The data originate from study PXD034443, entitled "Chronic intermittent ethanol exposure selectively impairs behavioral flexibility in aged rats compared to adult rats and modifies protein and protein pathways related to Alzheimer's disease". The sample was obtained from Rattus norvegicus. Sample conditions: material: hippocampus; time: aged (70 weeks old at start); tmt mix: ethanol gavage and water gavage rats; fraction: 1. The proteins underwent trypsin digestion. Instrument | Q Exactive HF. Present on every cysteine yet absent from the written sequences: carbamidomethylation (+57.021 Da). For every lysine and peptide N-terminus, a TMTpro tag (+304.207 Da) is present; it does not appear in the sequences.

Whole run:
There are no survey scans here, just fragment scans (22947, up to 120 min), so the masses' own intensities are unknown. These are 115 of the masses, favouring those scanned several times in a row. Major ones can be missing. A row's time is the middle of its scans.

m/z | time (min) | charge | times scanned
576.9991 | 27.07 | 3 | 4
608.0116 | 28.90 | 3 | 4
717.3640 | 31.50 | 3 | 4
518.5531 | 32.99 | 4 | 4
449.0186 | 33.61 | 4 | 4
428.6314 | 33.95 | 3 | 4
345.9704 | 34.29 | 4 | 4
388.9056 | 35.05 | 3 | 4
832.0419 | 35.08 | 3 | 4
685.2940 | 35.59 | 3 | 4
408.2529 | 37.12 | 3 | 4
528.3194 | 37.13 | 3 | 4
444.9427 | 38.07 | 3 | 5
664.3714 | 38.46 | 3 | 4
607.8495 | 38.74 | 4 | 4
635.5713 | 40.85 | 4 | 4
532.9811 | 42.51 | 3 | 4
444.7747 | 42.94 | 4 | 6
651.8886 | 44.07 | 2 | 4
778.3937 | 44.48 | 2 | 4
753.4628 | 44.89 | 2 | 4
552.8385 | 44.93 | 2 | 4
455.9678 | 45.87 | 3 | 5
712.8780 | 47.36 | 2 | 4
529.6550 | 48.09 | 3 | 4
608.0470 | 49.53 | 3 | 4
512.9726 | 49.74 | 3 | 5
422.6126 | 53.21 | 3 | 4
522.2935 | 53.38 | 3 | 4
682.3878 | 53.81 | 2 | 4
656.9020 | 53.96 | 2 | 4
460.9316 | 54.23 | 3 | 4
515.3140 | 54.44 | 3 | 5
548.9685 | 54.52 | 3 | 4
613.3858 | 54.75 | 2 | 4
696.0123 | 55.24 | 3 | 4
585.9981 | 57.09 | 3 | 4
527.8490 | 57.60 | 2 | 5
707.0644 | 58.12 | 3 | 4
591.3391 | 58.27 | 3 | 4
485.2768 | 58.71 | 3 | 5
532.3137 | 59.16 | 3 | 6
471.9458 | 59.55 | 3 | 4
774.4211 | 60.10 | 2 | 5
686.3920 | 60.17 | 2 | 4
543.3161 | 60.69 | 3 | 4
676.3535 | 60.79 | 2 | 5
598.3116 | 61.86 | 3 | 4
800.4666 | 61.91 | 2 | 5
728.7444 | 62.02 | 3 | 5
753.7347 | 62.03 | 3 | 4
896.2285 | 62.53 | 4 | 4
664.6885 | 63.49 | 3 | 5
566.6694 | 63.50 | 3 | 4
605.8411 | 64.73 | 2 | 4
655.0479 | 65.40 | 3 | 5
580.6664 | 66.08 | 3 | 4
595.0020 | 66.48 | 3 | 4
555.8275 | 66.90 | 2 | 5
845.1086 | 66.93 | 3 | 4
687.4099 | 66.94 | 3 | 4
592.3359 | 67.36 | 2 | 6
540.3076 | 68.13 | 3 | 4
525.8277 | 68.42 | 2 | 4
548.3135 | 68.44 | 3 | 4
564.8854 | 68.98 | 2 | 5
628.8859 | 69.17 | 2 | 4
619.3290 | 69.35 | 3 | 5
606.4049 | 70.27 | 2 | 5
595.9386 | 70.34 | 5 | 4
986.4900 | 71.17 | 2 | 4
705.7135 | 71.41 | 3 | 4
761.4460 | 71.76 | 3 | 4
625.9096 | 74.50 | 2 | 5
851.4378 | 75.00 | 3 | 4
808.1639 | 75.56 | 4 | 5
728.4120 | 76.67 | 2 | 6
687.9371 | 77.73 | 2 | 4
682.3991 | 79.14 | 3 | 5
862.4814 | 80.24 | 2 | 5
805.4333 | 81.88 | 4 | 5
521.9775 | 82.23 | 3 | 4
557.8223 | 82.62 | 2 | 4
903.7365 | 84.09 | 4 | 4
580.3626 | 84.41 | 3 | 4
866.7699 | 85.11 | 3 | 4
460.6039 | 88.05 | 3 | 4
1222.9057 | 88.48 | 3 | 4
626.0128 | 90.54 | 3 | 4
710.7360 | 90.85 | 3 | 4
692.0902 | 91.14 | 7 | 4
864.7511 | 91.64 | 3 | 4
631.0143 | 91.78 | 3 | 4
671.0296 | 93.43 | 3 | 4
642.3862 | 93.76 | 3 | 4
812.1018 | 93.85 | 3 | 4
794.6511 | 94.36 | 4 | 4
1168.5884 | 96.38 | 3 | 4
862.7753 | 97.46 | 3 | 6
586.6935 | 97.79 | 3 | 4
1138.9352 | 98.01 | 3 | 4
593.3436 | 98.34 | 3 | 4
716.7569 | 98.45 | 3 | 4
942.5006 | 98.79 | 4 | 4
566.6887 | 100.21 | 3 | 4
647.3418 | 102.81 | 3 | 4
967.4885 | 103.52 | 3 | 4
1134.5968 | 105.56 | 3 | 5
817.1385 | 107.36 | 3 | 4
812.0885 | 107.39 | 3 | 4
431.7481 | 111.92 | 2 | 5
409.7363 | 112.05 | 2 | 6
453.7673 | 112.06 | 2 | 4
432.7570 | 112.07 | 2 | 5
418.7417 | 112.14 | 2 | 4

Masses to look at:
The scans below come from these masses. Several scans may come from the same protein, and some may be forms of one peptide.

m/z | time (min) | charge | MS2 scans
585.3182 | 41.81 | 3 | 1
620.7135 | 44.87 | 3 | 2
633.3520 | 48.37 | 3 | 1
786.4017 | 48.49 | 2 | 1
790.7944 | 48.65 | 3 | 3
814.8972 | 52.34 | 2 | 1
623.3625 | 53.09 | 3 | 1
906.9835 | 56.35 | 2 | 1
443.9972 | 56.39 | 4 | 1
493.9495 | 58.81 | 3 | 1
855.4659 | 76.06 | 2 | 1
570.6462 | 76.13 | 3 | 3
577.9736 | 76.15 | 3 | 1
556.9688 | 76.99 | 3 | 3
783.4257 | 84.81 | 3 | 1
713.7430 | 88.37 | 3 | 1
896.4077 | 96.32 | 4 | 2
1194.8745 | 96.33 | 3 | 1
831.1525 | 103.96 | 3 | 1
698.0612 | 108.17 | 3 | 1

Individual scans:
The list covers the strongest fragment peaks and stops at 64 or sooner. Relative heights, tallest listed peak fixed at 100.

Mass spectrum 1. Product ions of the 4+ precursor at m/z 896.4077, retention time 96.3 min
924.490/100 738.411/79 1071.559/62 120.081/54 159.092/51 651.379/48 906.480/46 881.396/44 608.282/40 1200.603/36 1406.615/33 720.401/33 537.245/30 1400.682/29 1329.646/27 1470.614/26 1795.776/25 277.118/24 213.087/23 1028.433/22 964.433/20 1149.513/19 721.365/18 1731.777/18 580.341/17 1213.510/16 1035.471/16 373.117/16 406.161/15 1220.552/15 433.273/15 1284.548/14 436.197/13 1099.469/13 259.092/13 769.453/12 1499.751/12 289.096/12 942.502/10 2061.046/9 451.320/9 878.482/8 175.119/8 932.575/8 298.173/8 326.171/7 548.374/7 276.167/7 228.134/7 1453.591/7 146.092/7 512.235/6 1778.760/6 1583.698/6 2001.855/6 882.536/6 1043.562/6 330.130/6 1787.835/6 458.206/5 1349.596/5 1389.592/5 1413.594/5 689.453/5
Ions assigned: 924.49 b(5), 738.41 b(4), 1071.56 b(6), 120.08 imm F, 159.09 imm W, 651.38 b(3), 906.48 b(5)-H2O, 881.40 y(7), 608.28 y(5), 1200.60 b(7), 1406.62 y(13)-CH4SO, 720.40 b(4)-H2O, 537.25 y(4), 1400.68 b(9), 1329.65 b(8), 1470.61 y(13), 1795.78 y(16), 277.12 int(FE), 213.09 int(PD), 1028.43 y(8), 964.43 y(8)-CH4SO, 1149.51 y(10)-CH4SO, 721.37 y(6), 1731.78 y(16)-CH4SO, 580.34 b(2), 1213.51 y(10), 1035.47 y(9)-CH4SO, 373.12 int(CPD), 406.16 int(FEE), 1220.55 y(11)-CH4SO, 433.27 b(1), 1284.55 y(11), 436.20 y(3), 1099.47 y(9), 259.09 int(EE), 1499.75 b(10), 289.10 int(QC), 175.12 y(1), 326.17 int(PDI), 276.17 y(2), 228.13 int(VQ), 1453.59 y(13)-NH3, 512.24 int(PDIGE), 1778.76 y(16)-NH3, 1583.70 y(14), 1043.56 a(6), 330.13 int(EEA), 1787.84 b(12), 1349.60 y(12)-CH4SO, 1413.59 y(12)
Top hit: QFASWFEEAVQCPDIGEANAM(ox)CLATCTR
Confidence in the match: 99%

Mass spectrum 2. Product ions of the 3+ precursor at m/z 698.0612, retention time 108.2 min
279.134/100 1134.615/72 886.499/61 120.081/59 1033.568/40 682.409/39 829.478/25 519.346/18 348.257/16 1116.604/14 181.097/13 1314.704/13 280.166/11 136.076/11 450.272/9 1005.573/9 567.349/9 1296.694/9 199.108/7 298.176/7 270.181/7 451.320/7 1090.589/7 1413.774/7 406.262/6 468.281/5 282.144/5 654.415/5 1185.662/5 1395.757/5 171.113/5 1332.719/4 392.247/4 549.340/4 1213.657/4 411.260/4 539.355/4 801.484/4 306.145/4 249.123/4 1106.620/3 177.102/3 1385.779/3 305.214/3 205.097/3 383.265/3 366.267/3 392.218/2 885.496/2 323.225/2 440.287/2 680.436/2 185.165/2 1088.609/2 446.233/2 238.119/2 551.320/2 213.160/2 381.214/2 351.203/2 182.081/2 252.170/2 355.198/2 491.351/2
Ions assigned: 279.13 y(2), 1134.62 b(7), 886.50 b(5), 120.08 imm F, 1033.57 b(6), 682.41 b(3), 829.48 b(4), 519.35 b(2), 1116.60 b(7)-H2O, 181.10 int(TP-H2O), 1314.70 b(9)-H2O, 280.17 int(PTV-H2O), 136.08 imm Y, 1005.57 a(6), 567.35 int(PTVLGV), 199.11 int(TP), 298.18 int(PTV), 270.18 int(VLG), 1413.77 b(10)-H2O, 406.26 b(1), 468.28 int(PTVLG), 654.42 a(3), 171.11 int(LG), 1332.72 b(9), 1213.66 b(8)-H2O, 411.26 int(PTVL), 801.48 a(4), 306.15 int(GFT), 249.12 int(FT), 1106.62 a(7), 177.10 int(FG-CO), 305.21 intact tag, 205.10 int(FG), 383.27 int(LGVI), 392.22 y(3), 185.17 int(VL-CO), 213.16 int(VL), 182.08 y(1), 491.35 a(2)
Top hit: TLYFGFTPTVLGVIPY
Confidence in the match: 99%

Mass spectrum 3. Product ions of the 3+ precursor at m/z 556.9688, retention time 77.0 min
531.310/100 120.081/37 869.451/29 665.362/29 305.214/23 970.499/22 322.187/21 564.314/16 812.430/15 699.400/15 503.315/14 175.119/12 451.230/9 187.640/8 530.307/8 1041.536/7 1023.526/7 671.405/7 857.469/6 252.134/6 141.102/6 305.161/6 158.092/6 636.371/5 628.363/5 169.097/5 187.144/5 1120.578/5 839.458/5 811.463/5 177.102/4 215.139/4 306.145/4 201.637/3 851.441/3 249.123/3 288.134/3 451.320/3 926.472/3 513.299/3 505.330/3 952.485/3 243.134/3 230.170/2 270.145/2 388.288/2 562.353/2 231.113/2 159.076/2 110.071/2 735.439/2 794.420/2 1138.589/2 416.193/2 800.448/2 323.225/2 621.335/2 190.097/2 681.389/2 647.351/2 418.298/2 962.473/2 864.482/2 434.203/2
Ions assigned: 531.31 b(2), 120.08 imm F, 869.45 y(7), 665.36 y(5), 305.21 intact tag, 970.50 y(8), 322.19 y(2), 564.31 y(4), 812.43 y(6), 699.40 b(4), 503.32 a(2), 175.12 y(1), 451.23 y(3), 1041.54 y(9), 1023.53 y(9)-H2O, 671.41 a(4), 857.47 b(6), 252.13 int(PAT-H2O), 141.10 int(PA-CO), 305.16 y(2)-NH3, 158.09 y(1)-NH3, 628.36 b(3), 169.10 int(PA), 187.14 int(TL-CO), 1120.58 y(10)-H2O, 839.46 b(6)-H2O, 215.14 int(TL), 306.15 int(TGF), 851.44 y(7)-H2O, 249.12 int(FT), 288.13 int(TGF-H2O), 513.30 b(2)-H2O, 952.49 y(8)-H2O, 243.13 int(LE), 270.15 int(PAT), 231.11 int(FT-H2O), 159.08 int(TG), 794.42 y(6)-H2O, 1138.59 y(10), 800.45 b(5), 681.39 b(4)-H2O, 647.35 y(5)-H2O, 434.20 y(3)-NH3
Top hit: PEPATGFTLEFR
Confidence in the match: 99%

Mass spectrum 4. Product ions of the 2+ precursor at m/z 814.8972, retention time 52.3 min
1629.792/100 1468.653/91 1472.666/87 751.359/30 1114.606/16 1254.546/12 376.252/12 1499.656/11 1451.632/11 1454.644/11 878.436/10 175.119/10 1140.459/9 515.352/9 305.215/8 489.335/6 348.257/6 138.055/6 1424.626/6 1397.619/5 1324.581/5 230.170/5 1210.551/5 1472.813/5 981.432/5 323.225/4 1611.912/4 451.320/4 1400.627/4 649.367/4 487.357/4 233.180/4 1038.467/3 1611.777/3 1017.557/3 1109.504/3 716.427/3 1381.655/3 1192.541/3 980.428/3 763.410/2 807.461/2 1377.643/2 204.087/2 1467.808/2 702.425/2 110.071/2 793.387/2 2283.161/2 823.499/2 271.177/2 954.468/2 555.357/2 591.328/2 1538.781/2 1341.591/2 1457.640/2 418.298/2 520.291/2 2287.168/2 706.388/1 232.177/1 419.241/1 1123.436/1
Ions assigned: 751.36 y(6), 376.25 b(1), 878.44 b(6), 175.12 y(1), 1140.46 y(10), 305.22 intact tag, 489.34 b(2), 348.26 a(1), 1210.55 b(9), 649.37 b(3), 1038.47 b(7), 1109.50 b(8), 1192.54 b(9)-H2O, 980.43 y(9), 763.41 b(5), 271.18 y(2)-NH3, 591.33 y(5), 1341.59 b(10), 520.29 y(4), 706.39 b(4), 419.24 y(3), 1123.44 y(10)-NH3
Top hit: ALCGGDCATMLR
Confidence in the match: 99%

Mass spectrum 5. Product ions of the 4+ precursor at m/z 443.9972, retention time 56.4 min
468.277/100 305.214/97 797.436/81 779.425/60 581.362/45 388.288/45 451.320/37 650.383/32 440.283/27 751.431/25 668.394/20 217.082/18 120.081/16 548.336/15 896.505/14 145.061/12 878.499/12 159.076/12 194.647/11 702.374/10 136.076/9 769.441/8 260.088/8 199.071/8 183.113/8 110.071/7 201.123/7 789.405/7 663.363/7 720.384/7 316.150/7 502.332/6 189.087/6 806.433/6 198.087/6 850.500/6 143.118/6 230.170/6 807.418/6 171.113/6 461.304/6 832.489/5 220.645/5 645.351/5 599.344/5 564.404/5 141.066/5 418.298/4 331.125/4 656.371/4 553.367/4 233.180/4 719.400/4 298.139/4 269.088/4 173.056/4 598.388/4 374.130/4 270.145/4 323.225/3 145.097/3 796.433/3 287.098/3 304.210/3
Ions assigned: 468.28 b(1), 305.21 intact tag, 797.44 b(4), 779.43 b(4)-H2O, 581.36 b(2), 451.32 y(1), 650.38 b(3)-H2O, 440.28 a(1), 668.39 b(3), 217.08 int(SE), 548.34 y(2)-NH3, 896.51 b(5), 145.06 int(SG), 878.50 b(5)-H2O, 159.08 int(AS), 702.37 y(4)-NH3, 136.08 imm Y, 769.44 a(4), 199.07 int(SE-H2O), 183.11 int(LS-H2O), 201.12 int(LS), 789.41 y(5)-NH3, 316.15 int(SEV), 189.09 int(SE-CO), 806.43 y(5), 143.12 int(VA-CO), 171.11 int(VA), 645.35 y(3)-NH3, 141.07 int(AS-H2O), 553.37 a(2), 719.40 y(4), 298.14 int(SEV-H2O), 269.09 int(GD(-h2o)N)
Top hit: YLSEVASGD(-h2o)NK
Confidence in the match: 45%
Also possible: YLSEVAS(-h2o)GDNK, 40%

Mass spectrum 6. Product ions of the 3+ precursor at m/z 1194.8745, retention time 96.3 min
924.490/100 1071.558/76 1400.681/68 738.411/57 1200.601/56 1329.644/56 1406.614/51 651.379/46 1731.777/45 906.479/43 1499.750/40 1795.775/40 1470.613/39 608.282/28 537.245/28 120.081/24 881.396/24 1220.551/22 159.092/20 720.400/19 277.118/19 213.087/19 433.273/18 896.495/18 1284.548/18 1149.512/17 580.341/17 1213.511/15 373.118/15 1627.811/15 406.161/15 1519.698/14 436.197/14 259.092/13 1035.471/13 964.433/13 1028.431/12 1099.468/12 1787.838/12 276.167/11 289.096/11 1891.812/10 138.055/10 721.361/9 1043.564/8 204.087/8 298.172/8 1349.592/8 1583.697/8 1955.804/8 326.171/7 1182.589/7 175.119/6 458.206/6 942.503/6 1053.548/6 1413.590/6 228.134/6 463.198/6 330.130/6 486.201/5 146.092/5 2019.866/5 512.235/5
The same neutral mass as scan 1, in a different charge state and at about the same time. Recurring here: that scan's y(8), y(9), y(10), y(11), y(12), y(13), y(14) and y(16).
Ions assigned: 924.49 b(5), 1071.56 b(6), 1400.68 b(9), 738.41 b(4), 1200.60 b(7), 1329.64 b(8), 1406.61 y(13)-CH4SO, 651.38 b(3), 1731.78 y(16)-CH4SO, 906.48 b(5)-H2O, 1499.75 b(10), 1795.78 y(16), 1470.61 y(13), 608.28 y(5), 537.25 y(4), 120.08 imm F, 881.40 y(7), 1220.55 y(11)-CH4SO, 159.09 imm W, 720.40 b(4)-H2O, 277.12 int(FE), 213.09 int(PD), 433.27 b(1), 896.50 a(5), 1284.55 y(11), 1149.51 y(10)-CH4SO, 580.34 b(2), 1213.51 y(10), 373.12 int(CPD), 1627.81 b(11), 406.16 int(FEE), 1519.70 y(14)-CH4SO, 436.20 y(3), 259.09 int(EE), 1035.47 y(9)-CH4SO, 964.43 y(8)-CH4SO, 1028.43 y(8), 1099.47 y(9), 1787.84 b(12), 276.17 y(2), 289.10 int(QC), 1891.81 y(17)-CH4SO, 721.36 y(6), 1043.56 a(6), 1349.59 y(12)-CH4SO, 1583.70 y(14), 1955.80 y(17), 326.17 int(PDI), 1182.59 b(7)-H2O, 175.12 y(1), 1053.55 b(6)-H2O, 1413.59 y(12), 228.13 int(VQ), 463.20 int(WFE), 330.13 int(EEA), 486.20 int(CPDI), 2019.87 y(18)-CH4SO, 512.24 int(PDIGE)
Top hit: QFASWFEEAVQCPDIGEANAM(ox)CLATCTR
Confidence in the match: 99%

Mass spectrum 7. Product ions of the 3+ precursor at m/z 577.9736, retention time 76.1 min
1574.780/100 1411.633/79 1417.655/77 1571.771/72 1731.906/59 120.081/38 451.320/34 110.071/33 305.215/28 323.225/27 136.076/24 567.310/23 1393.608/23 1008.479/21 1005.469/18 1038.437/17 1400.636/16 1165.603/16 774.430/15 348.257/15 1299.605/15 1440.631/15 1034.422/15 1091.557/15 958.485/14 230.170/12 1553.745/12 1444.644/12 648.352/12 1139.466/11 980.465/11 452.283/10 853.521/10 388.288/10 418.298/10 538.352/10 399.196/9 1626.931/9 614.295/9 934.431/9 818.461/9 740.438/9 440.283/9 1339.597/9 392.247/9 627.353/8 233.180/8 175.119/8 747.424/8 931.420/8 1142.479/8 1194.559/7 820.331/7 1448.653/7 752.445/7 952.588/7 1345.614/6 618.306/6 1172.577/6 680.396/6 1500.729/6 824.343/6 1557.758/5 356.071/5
Ions assigned: 1731.91 precursor, 120.08 imm F, 451.32 y(1), 305.22 intact tag, 136.08 imm Y, 567.31 b(2), 1165.60 y(7), 774.43 y(4), 958.49 b(5), 452.28 b(1), 538.35 y(2), 1194.56 b(7), 680.40 b(3)
Top hit: FDLYDVDSK with a sodium ion in place of a proton (+21.982 Da); the site is not settled
Confidence in the match: 75%

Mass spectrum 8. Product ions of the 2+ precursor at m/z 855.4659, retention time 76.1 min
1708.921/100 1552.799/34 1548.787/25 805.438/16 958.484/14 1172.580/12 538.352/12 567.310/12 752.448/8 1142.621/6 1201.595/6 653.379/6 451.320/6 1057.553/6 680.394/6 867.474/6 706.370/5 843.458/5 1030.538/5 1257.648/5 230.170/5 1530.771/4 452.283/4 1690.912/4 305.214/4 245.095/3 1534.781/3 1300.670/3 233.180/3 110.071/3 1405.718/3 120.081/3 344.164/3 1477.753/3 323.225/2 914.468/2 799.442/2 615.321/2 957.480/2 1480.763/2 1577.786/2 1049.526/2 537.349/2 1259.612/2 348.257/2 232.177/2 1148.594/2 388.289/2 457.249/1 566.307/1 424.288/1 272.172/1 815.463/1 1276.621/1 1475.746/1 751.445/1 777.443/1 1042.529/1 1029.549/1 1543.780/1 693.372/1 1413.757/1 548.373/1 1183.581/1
Ions assigned: 958.48 b(5), 1172.58 b(7), 538.35 y(2), 567.31 b(2), 752.45 y(4), 653.38 y(3), 451.32 y(1), 1057.55 b(6), 680.39 b(3), 867.47 y(5), 843.46 b(4), 1030.54 y(6), 452.28 b(1), 305.21 intact tag, 120.08 imm F, 1259.61 b(8), 424.29 a(1), 815.46 a(4)
Top hit: FDLYDVDSK
Confidence in the match: 99%
Looks chimeric with: NASEVPM(ox)VLVGTQDAISAANPR/3 at m/z 854.12, with 272.17 y(2), 457.25 y(4), 615.32 y(6), 706.37 b(4), 799.44 y(8), 805.44 b(5), 914.47 y(9), 1042.53 y(10), 1049.53 b(7), 1148.59 b(8)

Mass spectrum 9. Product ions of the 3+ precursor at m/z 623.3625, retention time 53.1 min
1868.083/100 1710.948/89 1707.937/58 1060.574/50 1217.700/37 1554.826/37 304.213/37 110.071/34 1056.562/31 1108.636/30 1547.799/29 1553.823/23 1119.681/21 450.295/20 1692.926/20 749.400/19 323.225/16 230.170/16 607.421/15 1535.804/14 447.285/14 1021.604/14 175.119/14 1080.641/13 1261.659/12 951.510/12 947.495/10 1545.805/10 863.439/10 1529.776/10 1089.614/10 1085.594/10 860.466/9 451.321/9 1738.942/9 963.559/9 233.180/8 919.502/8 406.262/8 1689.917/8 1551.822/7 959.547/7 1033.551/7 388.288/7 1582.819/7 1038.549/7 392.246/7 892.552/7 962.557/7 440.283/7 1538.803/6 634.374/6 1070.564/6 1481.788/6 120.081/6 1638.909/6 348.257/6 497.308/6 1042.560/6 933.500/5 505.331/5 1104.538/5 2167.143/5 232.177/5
Ions assigned: 1868.08 precursor, 304.21 y(2)^2+, 607.42 y(2), 1261.66 b(9), 451.32 y(1), 392.25 b(1), 634.37 b(3), 505.33 b(2)
Top hit: SLEPSLDNTRK
Confidence in the match: 90%

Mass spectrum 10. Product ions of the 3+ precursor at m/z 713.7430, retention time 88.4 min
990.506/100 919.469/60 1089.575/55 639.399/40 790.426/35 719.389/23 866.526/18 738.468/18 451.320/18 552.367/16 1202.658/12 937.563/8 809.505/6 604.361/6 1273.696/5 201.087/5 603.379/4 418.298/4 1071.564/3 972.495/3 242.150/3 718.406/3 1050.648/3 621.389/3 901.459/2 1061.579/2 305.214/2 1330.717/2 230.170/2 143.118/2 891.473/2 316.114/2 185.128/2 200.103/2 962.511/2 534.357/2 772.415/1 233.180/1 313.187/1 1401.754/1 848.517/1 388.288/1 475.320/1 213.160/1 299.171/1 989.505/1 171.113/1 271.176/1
Ions assigned: 990.51 b(7), 919.47 b(6), 1089.58 b(8), 639.40 y(3), 790.43 b(5), 719.39 b(4), 866.53 y(6), 738.47 y(4), 451.32 y(1), 552.37 y(2), 1202.66 b(9), 937.56 y(7), 809.51 y(5), 604.36 b(3), 1273.70 b(10), 201.09 int(AE), 418.30 b(1), 1071.56 b(8)-H2O, 972.50 b(7)-H2O, 242.15 int(LAG), 1050.65 y(8), 621.39 y(3)-H2O, 901.46 b(6)-H2O, 1061.58 a(8), 305.21 intact tag, 1330.72 b(11), 143.12 int(AV-CO), 891.47 a(6), 316.11 int(EDA), 185.13 int(LA), 200.10 int(AGA), 962.51 a(7), 534.36 y(2)-H2O, 772.42 b(5)-H2O, 313.19 int(LAGA), 1401.75 b(12), 848.52 y(6)-H2O, 475.32 b(2), 213.16 int(VL), 299.17 int(AGAV), 171.11 int(AV)
Top hit: LGEDAEAVLAGAVSTK
Confidence in the match: 99%

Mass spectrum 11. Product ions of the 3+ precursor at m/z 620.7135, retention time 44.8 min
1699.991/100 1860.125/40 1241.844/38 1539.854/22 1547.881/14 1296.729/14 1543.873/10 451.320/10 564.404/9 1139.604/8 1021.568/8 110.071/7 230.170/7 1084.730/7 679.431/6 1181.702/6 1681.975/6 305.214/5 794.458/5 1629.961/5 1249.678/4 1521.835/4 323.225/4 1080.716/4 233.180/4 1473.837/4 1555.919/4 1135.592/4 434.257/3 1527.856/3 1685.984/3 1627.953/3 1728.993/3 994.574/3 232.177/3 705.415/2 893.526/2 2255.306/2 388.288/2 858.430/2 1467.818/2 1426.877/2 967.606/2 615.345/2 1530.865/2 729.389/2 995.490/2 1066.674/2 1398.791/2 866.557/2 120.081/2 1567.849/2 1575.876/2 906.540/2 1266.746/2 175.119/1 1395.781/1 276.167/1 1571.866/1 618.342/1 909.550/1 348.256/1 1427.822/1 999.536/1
Ions assigned: 1860.13 precursor, 1296.73 b(6), 451.32 y(1), 564.40 y(2), 679.43 y(3), 1181.70 b(5), 305.21 intact tag, 794.46 y(4), 434.26 b(1), 994.57 y(6), 705.42 b(7)^2+, 893.53 y(5), 1426.88 y(7), 967.61 b(3), 1066.67 b(4), 866.56 b(2)
Top hit: EKTVDDLK
Confidence in the match: 99%

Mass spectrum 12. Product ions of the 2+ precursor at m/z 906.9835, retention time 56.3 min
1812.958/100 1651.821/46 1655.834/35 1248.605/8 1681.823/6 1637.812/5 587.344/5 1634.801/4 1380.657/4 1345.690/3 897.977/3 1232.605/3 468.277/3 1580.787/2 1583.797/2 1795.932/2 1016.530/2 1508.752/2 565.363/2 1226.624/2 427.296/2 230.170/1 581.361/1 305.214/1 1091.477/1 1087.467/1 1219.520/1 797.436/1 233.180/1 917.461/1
Ions assigned: no assignments
Top hit: unknown

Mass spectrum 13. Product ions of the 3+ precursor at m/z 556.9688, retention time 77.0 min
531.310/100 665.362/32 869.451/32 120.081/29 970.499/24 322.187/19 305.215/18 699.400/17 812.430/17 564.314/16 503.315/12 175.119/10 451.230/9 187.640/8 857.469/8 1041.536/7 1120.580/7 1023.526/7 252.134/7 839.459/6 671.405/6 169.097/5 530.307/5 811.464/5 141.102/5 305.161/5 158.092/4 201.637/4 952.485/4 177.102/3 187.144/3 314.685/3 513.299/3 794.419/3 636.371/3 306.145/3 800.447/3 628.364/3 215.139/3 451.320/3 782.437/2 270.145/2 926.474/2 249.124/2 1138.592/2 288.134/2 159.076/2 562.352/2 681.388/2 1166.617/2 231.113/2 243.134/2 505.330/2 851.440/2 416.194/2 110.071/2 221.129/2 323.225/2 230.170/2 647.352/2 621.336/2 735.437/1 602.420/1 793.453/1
Same precursor as scan 3 and at about the same time. Recurring here: that scan's y(3), y(4), y(5), y(6), y(7), y(8), y(9) and y(10).
Ions assigned: 531.31 b(2), 665.36 y(5), 869.45 y(7), 120.08 imm F, 970.50 y(8), 322.19 y(2), 305.22 intact tag, 699.40 b(4), 812.43 y(6), 564.31 y(4), 503.32 a(2), 175.12 y(1), 451.23 y(3), 857.47 b(6), 1041.54 y(9), 1120.58 y(10)-H2O, 1023.53 y(9)-H2O, 252.13 int(PAT-H2O), 839.46 b(6)-H2O, 671.41 a(4), 169.10 int(PA), 141.10 int(PA-CO), 305.16 y(2)-NH3, 158.09 y(1)-NH3, 952.49 y(8)-H2O, 187.14 int(TL-CO), 513.30 b(2)-H2O, 794.42 y(6)-H2O, 306.15 int(TGF), 800.45 b(5), 628.36 b(3), 215.14 int(TL), 782.44 b(5)-H2O, 270.15 int(PAT), 249.12 int(FT), 1138.59 y(10), 288.13 int(TGF-H2O), 159.08 int(TG), 681.39 b(4)-H2O, 231.11 int(FT-H2O), 243.13 int(LE), 851.44 y(7)-H2O, 221.13 int(FT-CO), 647.35 y(5)-H2O
Top hit: PEPATGFTLEFR
Confidence in the match: 99%

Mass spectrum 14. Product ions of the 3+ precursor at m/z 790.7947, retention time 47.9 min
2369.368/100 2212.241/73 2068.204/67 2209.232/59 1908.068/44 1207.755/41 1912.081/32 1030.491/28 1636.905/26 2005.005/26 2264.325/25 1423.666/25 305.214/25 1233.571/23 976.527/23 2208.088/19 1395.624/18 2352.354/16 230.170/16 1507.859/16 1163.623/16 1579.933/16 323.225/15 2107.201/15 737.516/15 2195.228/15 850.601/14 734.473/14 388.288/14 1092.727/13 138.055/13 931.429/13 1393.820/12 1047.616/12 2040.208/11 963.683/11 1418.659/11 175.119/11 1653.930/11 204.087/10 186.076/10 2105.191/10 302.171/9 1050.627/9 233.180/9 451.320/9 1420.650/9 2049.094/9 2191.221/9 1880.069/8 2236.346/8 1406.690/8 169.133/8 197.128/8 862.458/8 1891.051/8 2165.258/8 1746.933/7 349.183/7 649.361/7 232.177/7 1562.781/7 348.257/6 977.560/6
Ions assigned: 1207.76 b(5), 1636.91 b(9), 305.21 intact tag, 1507.86 b(8), 1163.62 y(8), 737.52 b(1), 850.60 b(2), 734.47 y(4), 1092.73 b(4), 1393.82 b(7), 963.68 b(3), 302.17 y(3), 977.56 y(6)
Top hit: KIIEN(deam)GENEKPVS
Confidence in the match: 99%

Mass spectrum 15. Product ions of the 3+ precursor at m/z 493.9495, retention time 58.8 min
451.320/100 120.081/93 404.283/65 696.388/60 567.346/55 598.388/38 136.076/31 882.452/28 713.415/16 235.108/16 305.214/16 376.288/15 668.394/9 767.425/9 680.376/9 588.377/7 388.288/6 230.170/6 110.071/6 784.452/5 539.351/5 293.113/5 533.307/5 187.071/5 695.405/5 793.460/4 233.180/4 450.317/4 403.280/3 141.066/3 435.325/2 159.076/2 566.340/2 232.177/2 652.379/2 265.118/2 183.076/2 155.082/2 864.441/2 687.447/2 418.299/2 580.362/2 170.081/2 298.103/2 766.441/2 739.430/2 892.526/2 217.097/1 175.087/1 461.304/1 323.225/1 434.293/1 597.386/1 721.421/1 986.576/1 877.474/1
Ions assigned: 451.32 y(1), 120.08 imm F, 404.28 b(1), 696.39 b(3), 567.35 b(2), 598.39 y(2), 136.08 imm Y, 882.45 b(5), 713.42 y(3), 305.21 intact tag, 376.29 a(1), 668.39 a(3), 767.43 b(4), 784.45 y(4), 539.35 a(2), 293.11 int(YE), 187.07 int(AD), 695.41 y(3)-H2O, 159.08 int(AD-CO), 265.12 int(YE-CO), 864.44 b(5)-H2O, 766.44 y(4)-H2O, 739.43 a(4), 434.29 y(1)-NH3
Top hit: VYEADFK
Confidence in the match: 99%

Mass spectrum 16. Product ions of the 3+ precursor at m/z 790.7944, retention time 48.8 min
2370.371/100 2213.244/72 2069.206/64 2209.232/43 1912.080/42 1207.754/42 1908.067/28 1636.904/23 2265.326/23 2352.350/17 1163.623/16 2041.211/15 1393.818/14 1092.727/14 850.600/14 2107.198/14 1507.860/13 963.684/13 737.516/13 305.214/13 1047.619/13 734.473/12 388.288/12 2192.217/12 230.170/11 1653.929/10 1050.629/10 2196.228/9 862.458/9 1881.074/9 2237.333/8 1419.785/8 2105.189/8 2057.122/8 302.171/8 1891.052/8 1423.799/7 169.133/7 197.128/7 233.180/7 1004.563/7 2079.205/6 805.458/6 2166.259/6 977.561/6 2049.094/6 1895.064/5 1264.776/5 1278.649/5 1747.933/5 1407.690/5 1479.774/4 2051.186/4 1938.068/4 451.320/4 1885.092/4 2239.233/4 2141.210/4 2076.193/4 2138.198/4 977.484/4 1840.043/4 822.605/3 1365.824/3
The same precursor as scan 14. Recurring here: scan 14's b(5), b(7), b(8), b(9), y(3), y(4), y(6) and y(8).
Ions assigned: 2370.37 precursor, 2069.21 b(10), 1207.75 b(5), 1636.90 b(9), 2265.33 b(12), 1163.62 y(8), 2041.21 a(10), 1393.82 b(7), 1092.73 b(4), 850.60 b(2), 1507.86 b(8), 963.68 b(3), 737.52 b(1), 305.21 intact tag, 734.47 y(4), 2237.33 a(12), 302.17 y(3), 2166.26 b(11), 977.56 y(6), 1264.78 b(6), 1278.65 y(9), 1407.69 y(10), 2051.19 b(10)-H2O, 822.61 a(2), 1365.82 a(7)
Top hit: KIIEN(deam)GENEKPVS
Confidence in the match: 99%

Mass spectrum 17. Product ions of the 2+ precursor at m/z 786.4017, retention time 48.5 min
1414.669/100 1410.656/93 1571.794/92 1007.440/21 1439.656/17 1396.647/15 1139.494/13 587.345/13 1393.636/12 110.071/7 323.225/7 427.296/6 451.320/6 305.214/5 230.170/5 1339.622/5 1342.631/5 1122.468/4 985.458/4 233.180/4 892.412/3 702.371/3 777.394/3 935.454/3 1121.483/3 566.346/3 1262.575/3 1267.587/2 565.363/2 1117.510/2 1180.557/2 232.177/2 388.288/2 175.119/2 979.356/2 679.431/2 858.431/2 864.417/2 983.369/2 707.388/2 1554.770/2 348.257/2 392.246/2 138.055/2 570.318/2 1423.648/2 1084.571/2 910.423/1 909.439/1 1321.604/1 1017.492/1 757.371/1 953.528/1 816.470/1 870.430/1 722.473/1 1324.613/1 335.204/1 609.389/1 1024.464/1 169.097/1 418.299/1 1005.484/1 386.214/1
Ions assigned: 1571.79 precursor, 1007.44 b(5), 451.32 y(1), 305.21 intact tag, 702.37 y(3), 777.39 precursor-H2O^2+, 1121.48 b(6), 565.36 y(2), 1180.56 y(6), 392.25 b(1), 1017.49 y(5), 870.43 b(4)
Top hit: SYWEDNK and a sodium ion in place of a proton (+21.982 Da), position not fixed by the fragments
Confidence in the match: 40%

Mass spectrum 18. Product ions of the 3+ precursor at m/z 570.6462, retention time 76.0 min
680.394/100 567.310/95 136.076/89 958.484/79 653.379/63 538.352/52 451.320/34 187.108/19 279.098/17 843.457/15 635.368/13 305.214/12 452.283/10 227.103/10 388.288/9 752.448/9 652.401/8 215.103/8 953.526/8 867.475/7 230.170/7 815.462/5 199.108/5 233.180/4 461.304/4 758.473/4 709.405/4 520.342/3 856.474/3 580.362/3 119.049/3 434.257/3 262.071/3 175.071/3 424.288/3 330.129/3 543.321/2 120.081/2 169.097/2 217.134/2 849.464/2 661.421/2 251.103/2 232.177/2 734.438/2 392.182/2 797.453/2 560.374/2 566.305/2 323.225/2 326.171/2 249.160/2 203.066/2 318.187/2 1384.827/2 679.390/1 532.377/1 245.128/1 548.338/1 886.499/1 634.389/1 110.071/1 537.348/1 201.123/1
The same neutral mass as scan 8, at another charge and at about the same time. Recurring here: that scan's b(3), b(4), b(5), y(1), y(2), y(3), y(4) and y(5).
Ions assigned: 680.39 b(3), 567.31 b(2), 136.08 imm Y, 958.48 b(5), 653.38 y(3), 538.35 y(2), 451.32 y(1), 187.11 int(DV-CO), 279.10 int(YD), 843.46 b(4), 635.37 y(3)-H2O, 305.21 intact tag, 452.28 b(1), 752.45 y(4), 652.40 a(3), 215.10 int(DV), 867.48 y(5), 815.46 a(4), 520.34 y(2)-H2O, 175.07 int(DS-CO), 424.29 a(1), 330.13 int(DVD), 120.08 imm F, 849.46 y(5)-H2O, 251.10 int(YD-CO), 734.44 y(4)-H2O, 392.18 int(DLY), 203.07 int(DS), 318.19 y(3)-H2O^2+
Top hit: FDLYDVDSK
Confidence in the match: 99%

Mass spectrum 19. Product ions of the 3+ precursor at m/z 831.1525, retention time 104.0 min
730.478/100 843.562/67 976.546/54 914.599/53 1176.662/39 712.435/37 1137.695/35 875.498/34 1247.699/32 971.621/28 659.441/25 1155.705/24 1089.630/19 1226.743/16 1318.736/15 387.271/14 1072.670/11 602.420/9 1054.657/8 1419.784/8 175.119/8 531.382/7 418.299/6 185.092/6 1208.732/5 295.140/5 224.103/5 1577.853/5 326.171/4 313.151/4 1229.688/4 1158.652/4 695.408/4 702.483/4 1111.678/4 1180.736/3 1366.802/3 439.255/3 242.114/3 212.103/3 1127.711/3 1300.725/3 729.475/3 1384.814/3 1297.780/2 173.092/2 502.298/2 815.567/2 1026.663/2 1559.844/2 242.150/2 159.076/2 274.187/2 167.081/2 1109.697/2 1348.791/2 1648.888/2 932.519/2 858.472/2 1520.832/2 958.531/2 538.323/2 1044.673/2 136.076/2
Ions assigned: 730.48 b(5), 843.56 b(6), 976.55 y(8), 914.60 b(7), 1176.66 y(10), 712.44 y(6), 875.50 y(7), 1247.70 y(11), 971.62 b(8), 659.44 b(4), 1155.71 b(10)-H2O, 1089.63 y(9), 1226.74 b(11)-H2O, 1318.74 y(12), 387.27 y(3), 1072.67 b(9), 602.42 b(3), 1054.66 b(9)-H2O, 1419.78 y(13), 175.12 y(1), 531.38 b(2), 418.30 b(1), 1577.85 y(15), 326.17 int(PLD), 1229.69 y(11)-H2O, 1158.65 y(10)-H2O, 695.41 y(6)-NH3, 702.48 a(5), 439.26 int(PLDL), 1300.73 y(12)-H2O, 1384.81 b(13)-H2O, 1297.78 b(12)-H2O, 173.09 int(TA), 502.30 y(4), 815.57 a(6), 1559.84 y(15)-H2O, 242.15 int(LAG), 159.08 int(GT), 274.19 y(2), 1648.89 y(16), 858.47 y(7)-NH3, 1520.83 y(14), 958.53 y(8)-H2O, 538.32 int(PLDLV), 1044.67 a(9), 136.08 imm Y
Top hit: LLAGALAGTTAASLTYPLDLVR
Confidence in the match: 99%

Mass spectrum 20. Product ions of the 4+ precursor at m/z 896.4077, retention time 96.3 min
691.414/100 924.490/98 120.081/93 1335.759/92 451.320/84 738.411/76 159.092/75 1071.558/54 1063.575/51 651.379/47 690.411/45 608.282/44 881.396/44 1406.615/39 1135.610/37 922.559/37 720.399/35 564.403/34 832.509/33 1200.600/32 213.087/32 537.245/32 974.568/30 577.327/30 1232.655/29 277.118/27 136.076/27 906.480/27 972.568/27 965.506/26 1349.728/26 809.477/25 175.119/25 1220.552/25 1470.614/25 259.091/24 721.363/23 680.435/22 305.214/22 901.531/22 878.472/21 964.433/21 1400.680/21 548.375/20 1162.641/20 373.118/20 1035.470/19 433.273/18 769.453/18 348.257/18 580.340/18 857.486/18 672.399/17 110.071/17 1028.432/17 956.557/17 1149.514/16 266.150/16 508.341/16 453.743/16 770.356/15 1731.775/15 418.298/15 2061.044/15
Same precursor as scan 1 and at about the same time. The peaks in common include that scan's b(9), y(1), y(4), y(5), y(6), y(7), y(8) and y(13).
Ions assigned: 924.49 b(5), 120.08 imm F, 738.41 b(4), 159.09 imm W, 1071.56 b(6), 651.38 b(3), 608.28 y(5), 881.40 y(7), 1406.62 y(13)-CH4SO, 720.40 b(4)-H2O, 1200.60 b(7), 537.25 y(4), 906.48 b(5)-H2O, 175.12 y(1), 1220.55 y(11)-CH4SO, 1470.61 y(13), 721.36 y(6), 305.21 intact tag, 964.43 y(8)-CH4SO, 1400.68 b(9), 373.12 int(CPD), 1035.47 y(9)-CH4SO, 433.27 b(1), 580.34 b(2), 1028.43 y(8), 1149.51 y(10)-CH4SO, 1731.78 y(16)-CH4SO
Top hit: QFASWFEEAVQCPDIGEANAM(ox)CLATCTR
Confidence in the match: 99%

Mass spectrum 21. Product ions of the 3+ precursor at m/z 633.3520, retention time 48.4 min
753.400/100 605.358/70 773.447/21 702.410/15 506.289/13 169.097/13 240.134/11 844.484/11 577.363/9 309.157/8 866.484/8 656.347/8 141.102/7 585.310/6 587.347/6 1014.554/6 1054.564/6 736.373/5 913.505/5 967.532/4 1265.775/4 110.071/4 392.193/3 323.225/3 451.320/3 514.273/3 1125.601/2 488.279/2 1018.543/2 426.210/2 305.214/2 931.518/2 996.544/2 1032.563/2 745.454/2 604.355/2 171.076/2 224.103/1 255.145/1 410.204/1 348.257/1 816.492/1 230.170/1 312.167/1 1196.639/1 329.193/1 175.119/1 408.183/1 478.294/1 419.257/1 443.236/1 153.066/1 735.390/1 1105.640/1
Ions assigned: 753.40 y(8), 605.36 b(4), 773.45 b(6), 702.41 b(5), 506.29 b(3), 169.10 int(PA), 240.13 int(PAA), 844.48 b(7), 577.36 a(4), 866.48 y(9), 656.35 y(7), 141.10 int(PA-CO), 585.31 y(6), 587.35 b(4)-H2O, 1014.55 b(9)-H2O, 1054.56 y(11), 736.37 y(8)-NH3, 913.51 b(8)-H2O, 967.53 y(10), 514.27 y(5), 1125.60 y(12), 488.28 b(3)-H2O, 426.21 y(4)-NH3, 305.21 intact tag, 931.52 b(8), 1032.56 b(9), 745.45 a(6), 255.15 y(2)-NH3, 816.49 a(7), 312.17 y(3)-NH3, 1196.64 y(13), 329.19 y(3), 175.12 y(1), 478.29 a(3), 419.26 b(2), 443.24 y(4)
Top hit: GGSVPAASTLPAAANGPR
Confidence in the match: 99%

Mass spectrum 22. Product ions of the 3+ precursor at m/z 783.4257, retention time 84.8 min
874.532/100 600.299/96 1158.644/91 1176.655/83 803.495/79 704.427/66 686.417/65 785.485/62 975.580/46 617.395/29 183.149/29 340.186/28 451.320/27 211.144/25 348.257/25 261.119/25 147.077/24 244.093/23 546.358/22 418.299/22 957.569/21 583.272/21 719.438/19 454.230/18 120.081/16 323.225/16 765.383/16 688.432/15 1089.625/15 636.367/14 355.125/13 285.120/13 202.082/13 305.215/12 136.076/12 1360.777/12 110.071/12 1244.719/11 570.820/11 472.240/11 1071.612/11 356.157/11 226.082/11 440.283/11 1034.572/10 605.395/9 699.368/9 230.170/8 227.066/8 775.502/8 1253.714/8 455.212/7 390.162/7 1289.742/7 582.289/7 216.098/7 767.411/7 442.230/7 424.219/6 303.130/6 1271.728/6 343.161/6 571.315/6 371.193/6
Ions assigned: 874.53 b(6), 600.30 y(5), 1158.64 b(9)-H2O, 1176.66 b(9), 803.50 b(5), 704.43 b(4), 686.42 b(4)-H2O, 785.49 b(5)-H2O, 975.58 b(7), 617.40 b(3), 183.15 int(PL-CO), 340.19 int(PLE), 211.14 int(PL), 261.12 y(2), 147.08 y(1), 244.09 y(2)-NH3, 546.36 b(2), 418.30 b(1), 957.57 b(7)-H2O, 583.27 y(5)-NH3, 454.23 int(PLEN), 1089.63 b(8), 285.12 int(TNS-H2O), 202.08 int(NS), 305.22 intact tag, 1360.78 b(11), 1071.61 b(8)-H2O, 699.37 y(6), 775.50 a(5), 390.16 y(3), 1289.74 b(10), 582.29 y(5)-H2O, 216.10 int(TN), 303.13 int(TNS), 1271.73 b(10)-H2O
Top hit: IQASVATNSIASTTVPLENQ
Confidence in the match: 99%

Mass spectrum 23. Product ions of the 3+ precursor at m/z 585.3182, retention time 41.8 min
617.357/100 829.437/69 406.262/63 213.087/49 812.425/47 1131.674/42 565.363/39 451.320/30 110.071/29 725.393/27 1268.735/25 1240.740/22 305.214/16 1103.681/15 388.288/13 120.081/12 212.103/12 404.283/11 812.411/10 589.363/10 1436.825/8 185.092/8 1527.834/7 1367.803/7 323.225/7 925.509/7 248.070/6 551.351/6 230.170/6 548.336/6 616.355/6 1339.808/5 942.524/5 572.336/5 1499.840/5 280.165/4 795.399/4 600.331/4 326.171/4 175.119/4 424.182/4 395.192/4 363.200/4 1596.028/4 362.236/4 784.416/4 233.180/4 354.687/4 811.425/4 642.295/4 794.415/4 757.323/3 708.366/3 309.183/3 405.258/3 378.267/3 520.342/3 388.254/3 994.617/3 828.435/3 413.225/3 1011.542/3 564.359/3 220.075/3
Ions assigned: 617.36 b(3), 829.44 b(5), 406.26 b(1), 213.09 int(PD), 812.43 y(4), 565.36 y(2), 451.32 y(1), 725.39 y(3), 305.21 intact tag, 212.10 int(PN), 812.41 b(5)-NH3, 589.36 a(3), 185.09 int(PD-CO), 925.51 y(5), 248.07 int(SC), 548.34 y(2)-NH3, 942.52 b(6), 795.40 y(4)-NH3, 600.33 b(3)-NH3, 326.17 int(PDI), 424.18 int(PNPD), 363.20 y(3)^2+, 354.69 y(3)-NH3^2+, 811.43 b(5)-H2O, 794.42 y(4)-H2O, 708.37 y(3)-NH3, 378.27 a(1), 1011.54 b(7)-H2O, 220.08 int(SC-CO)
Top hit: TPNPDISCNK
Confidence in the match: 99%

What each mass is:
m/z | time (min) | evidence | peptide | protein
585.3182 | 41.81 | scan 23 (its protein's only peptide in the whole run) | TPNPDISCNK | Trmu (rests on one peptide)
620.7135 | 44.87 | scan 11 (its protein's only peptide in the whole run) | EKTVDDLK | Shroom2 (rests on one peptide)
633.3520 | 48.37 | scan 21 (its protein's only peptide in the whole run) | GGSVPAASTLPAAANGPR | Rab26 (rests on one peptide)
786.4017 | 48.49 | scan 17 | SYWEDNK with a sodium ion in place of a proton (+21.982 Da); the site is not settled (only a guess) | Cpe, if the peptide is right
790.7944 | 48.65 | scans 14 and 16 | KIIEN(deam)GENEKPVS | Rexo2
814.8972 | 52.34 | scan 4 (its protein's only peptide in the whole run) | ALCGGDCATMLR | Fam98c (rests on one peptide)
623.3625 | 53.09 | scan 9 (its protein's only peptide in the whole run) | SLEPSLDNTRK | Dispatched homolog 2 (Drosophila) (Predicted), isoform CRA_e (A6HPC4) (rests on one peptide)
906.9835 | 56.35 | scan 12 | unknown | -
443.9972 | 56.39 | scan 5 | YLSEVASGD(-h2o)NK (site uncertain) | Ywhab
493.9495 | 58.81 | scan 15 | VYEADFK | Tfam
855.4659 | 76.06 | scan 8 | FDLYDVDSK | Cpne5
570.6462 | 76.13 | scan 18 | FDLYDVDSK | Cpne5
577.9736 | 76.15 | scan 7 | FDLYDVDSK plus a sodium ion in place of a proton (+21.982 Da), site not determined (uncertain) | Cpne5, if the peptide is right
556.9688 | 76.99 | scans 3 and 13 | PEPATGFTLEFR | Fscn1
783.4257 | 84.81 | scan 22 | IQASVATNSIASTTVPLENQ | Apoe
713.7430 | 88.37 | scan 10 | LGEDAEAVLAGAVSTK | Slc25a42
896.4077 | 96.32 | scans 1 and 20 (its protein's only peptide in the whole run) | QFASWFEEAVQCPDIGEANAM(ox)CLATCTR | Pnpo (rests on one peptide)
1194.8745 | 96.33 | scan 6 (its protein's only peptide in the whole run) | QFASWFEEAVQCPDIGEANAM(ox)CLATCTR | Pnpo (rests on one peptide)
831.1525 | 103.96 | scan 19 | LLAGALAGTTAASLTYPLDLVR | Slc25a42
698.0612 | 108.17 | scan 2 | TLYFGFTPTVLGVIPY | Slc25a42

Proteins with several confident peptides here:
- Scans 2, 10 and 19: 3 peptides of Mitochondrial coenzyme A transporter SLC25A42 (Slc25a42, P0C546). These scans cover residues 12-27, 135-156 and 185-200 of its 318 residues.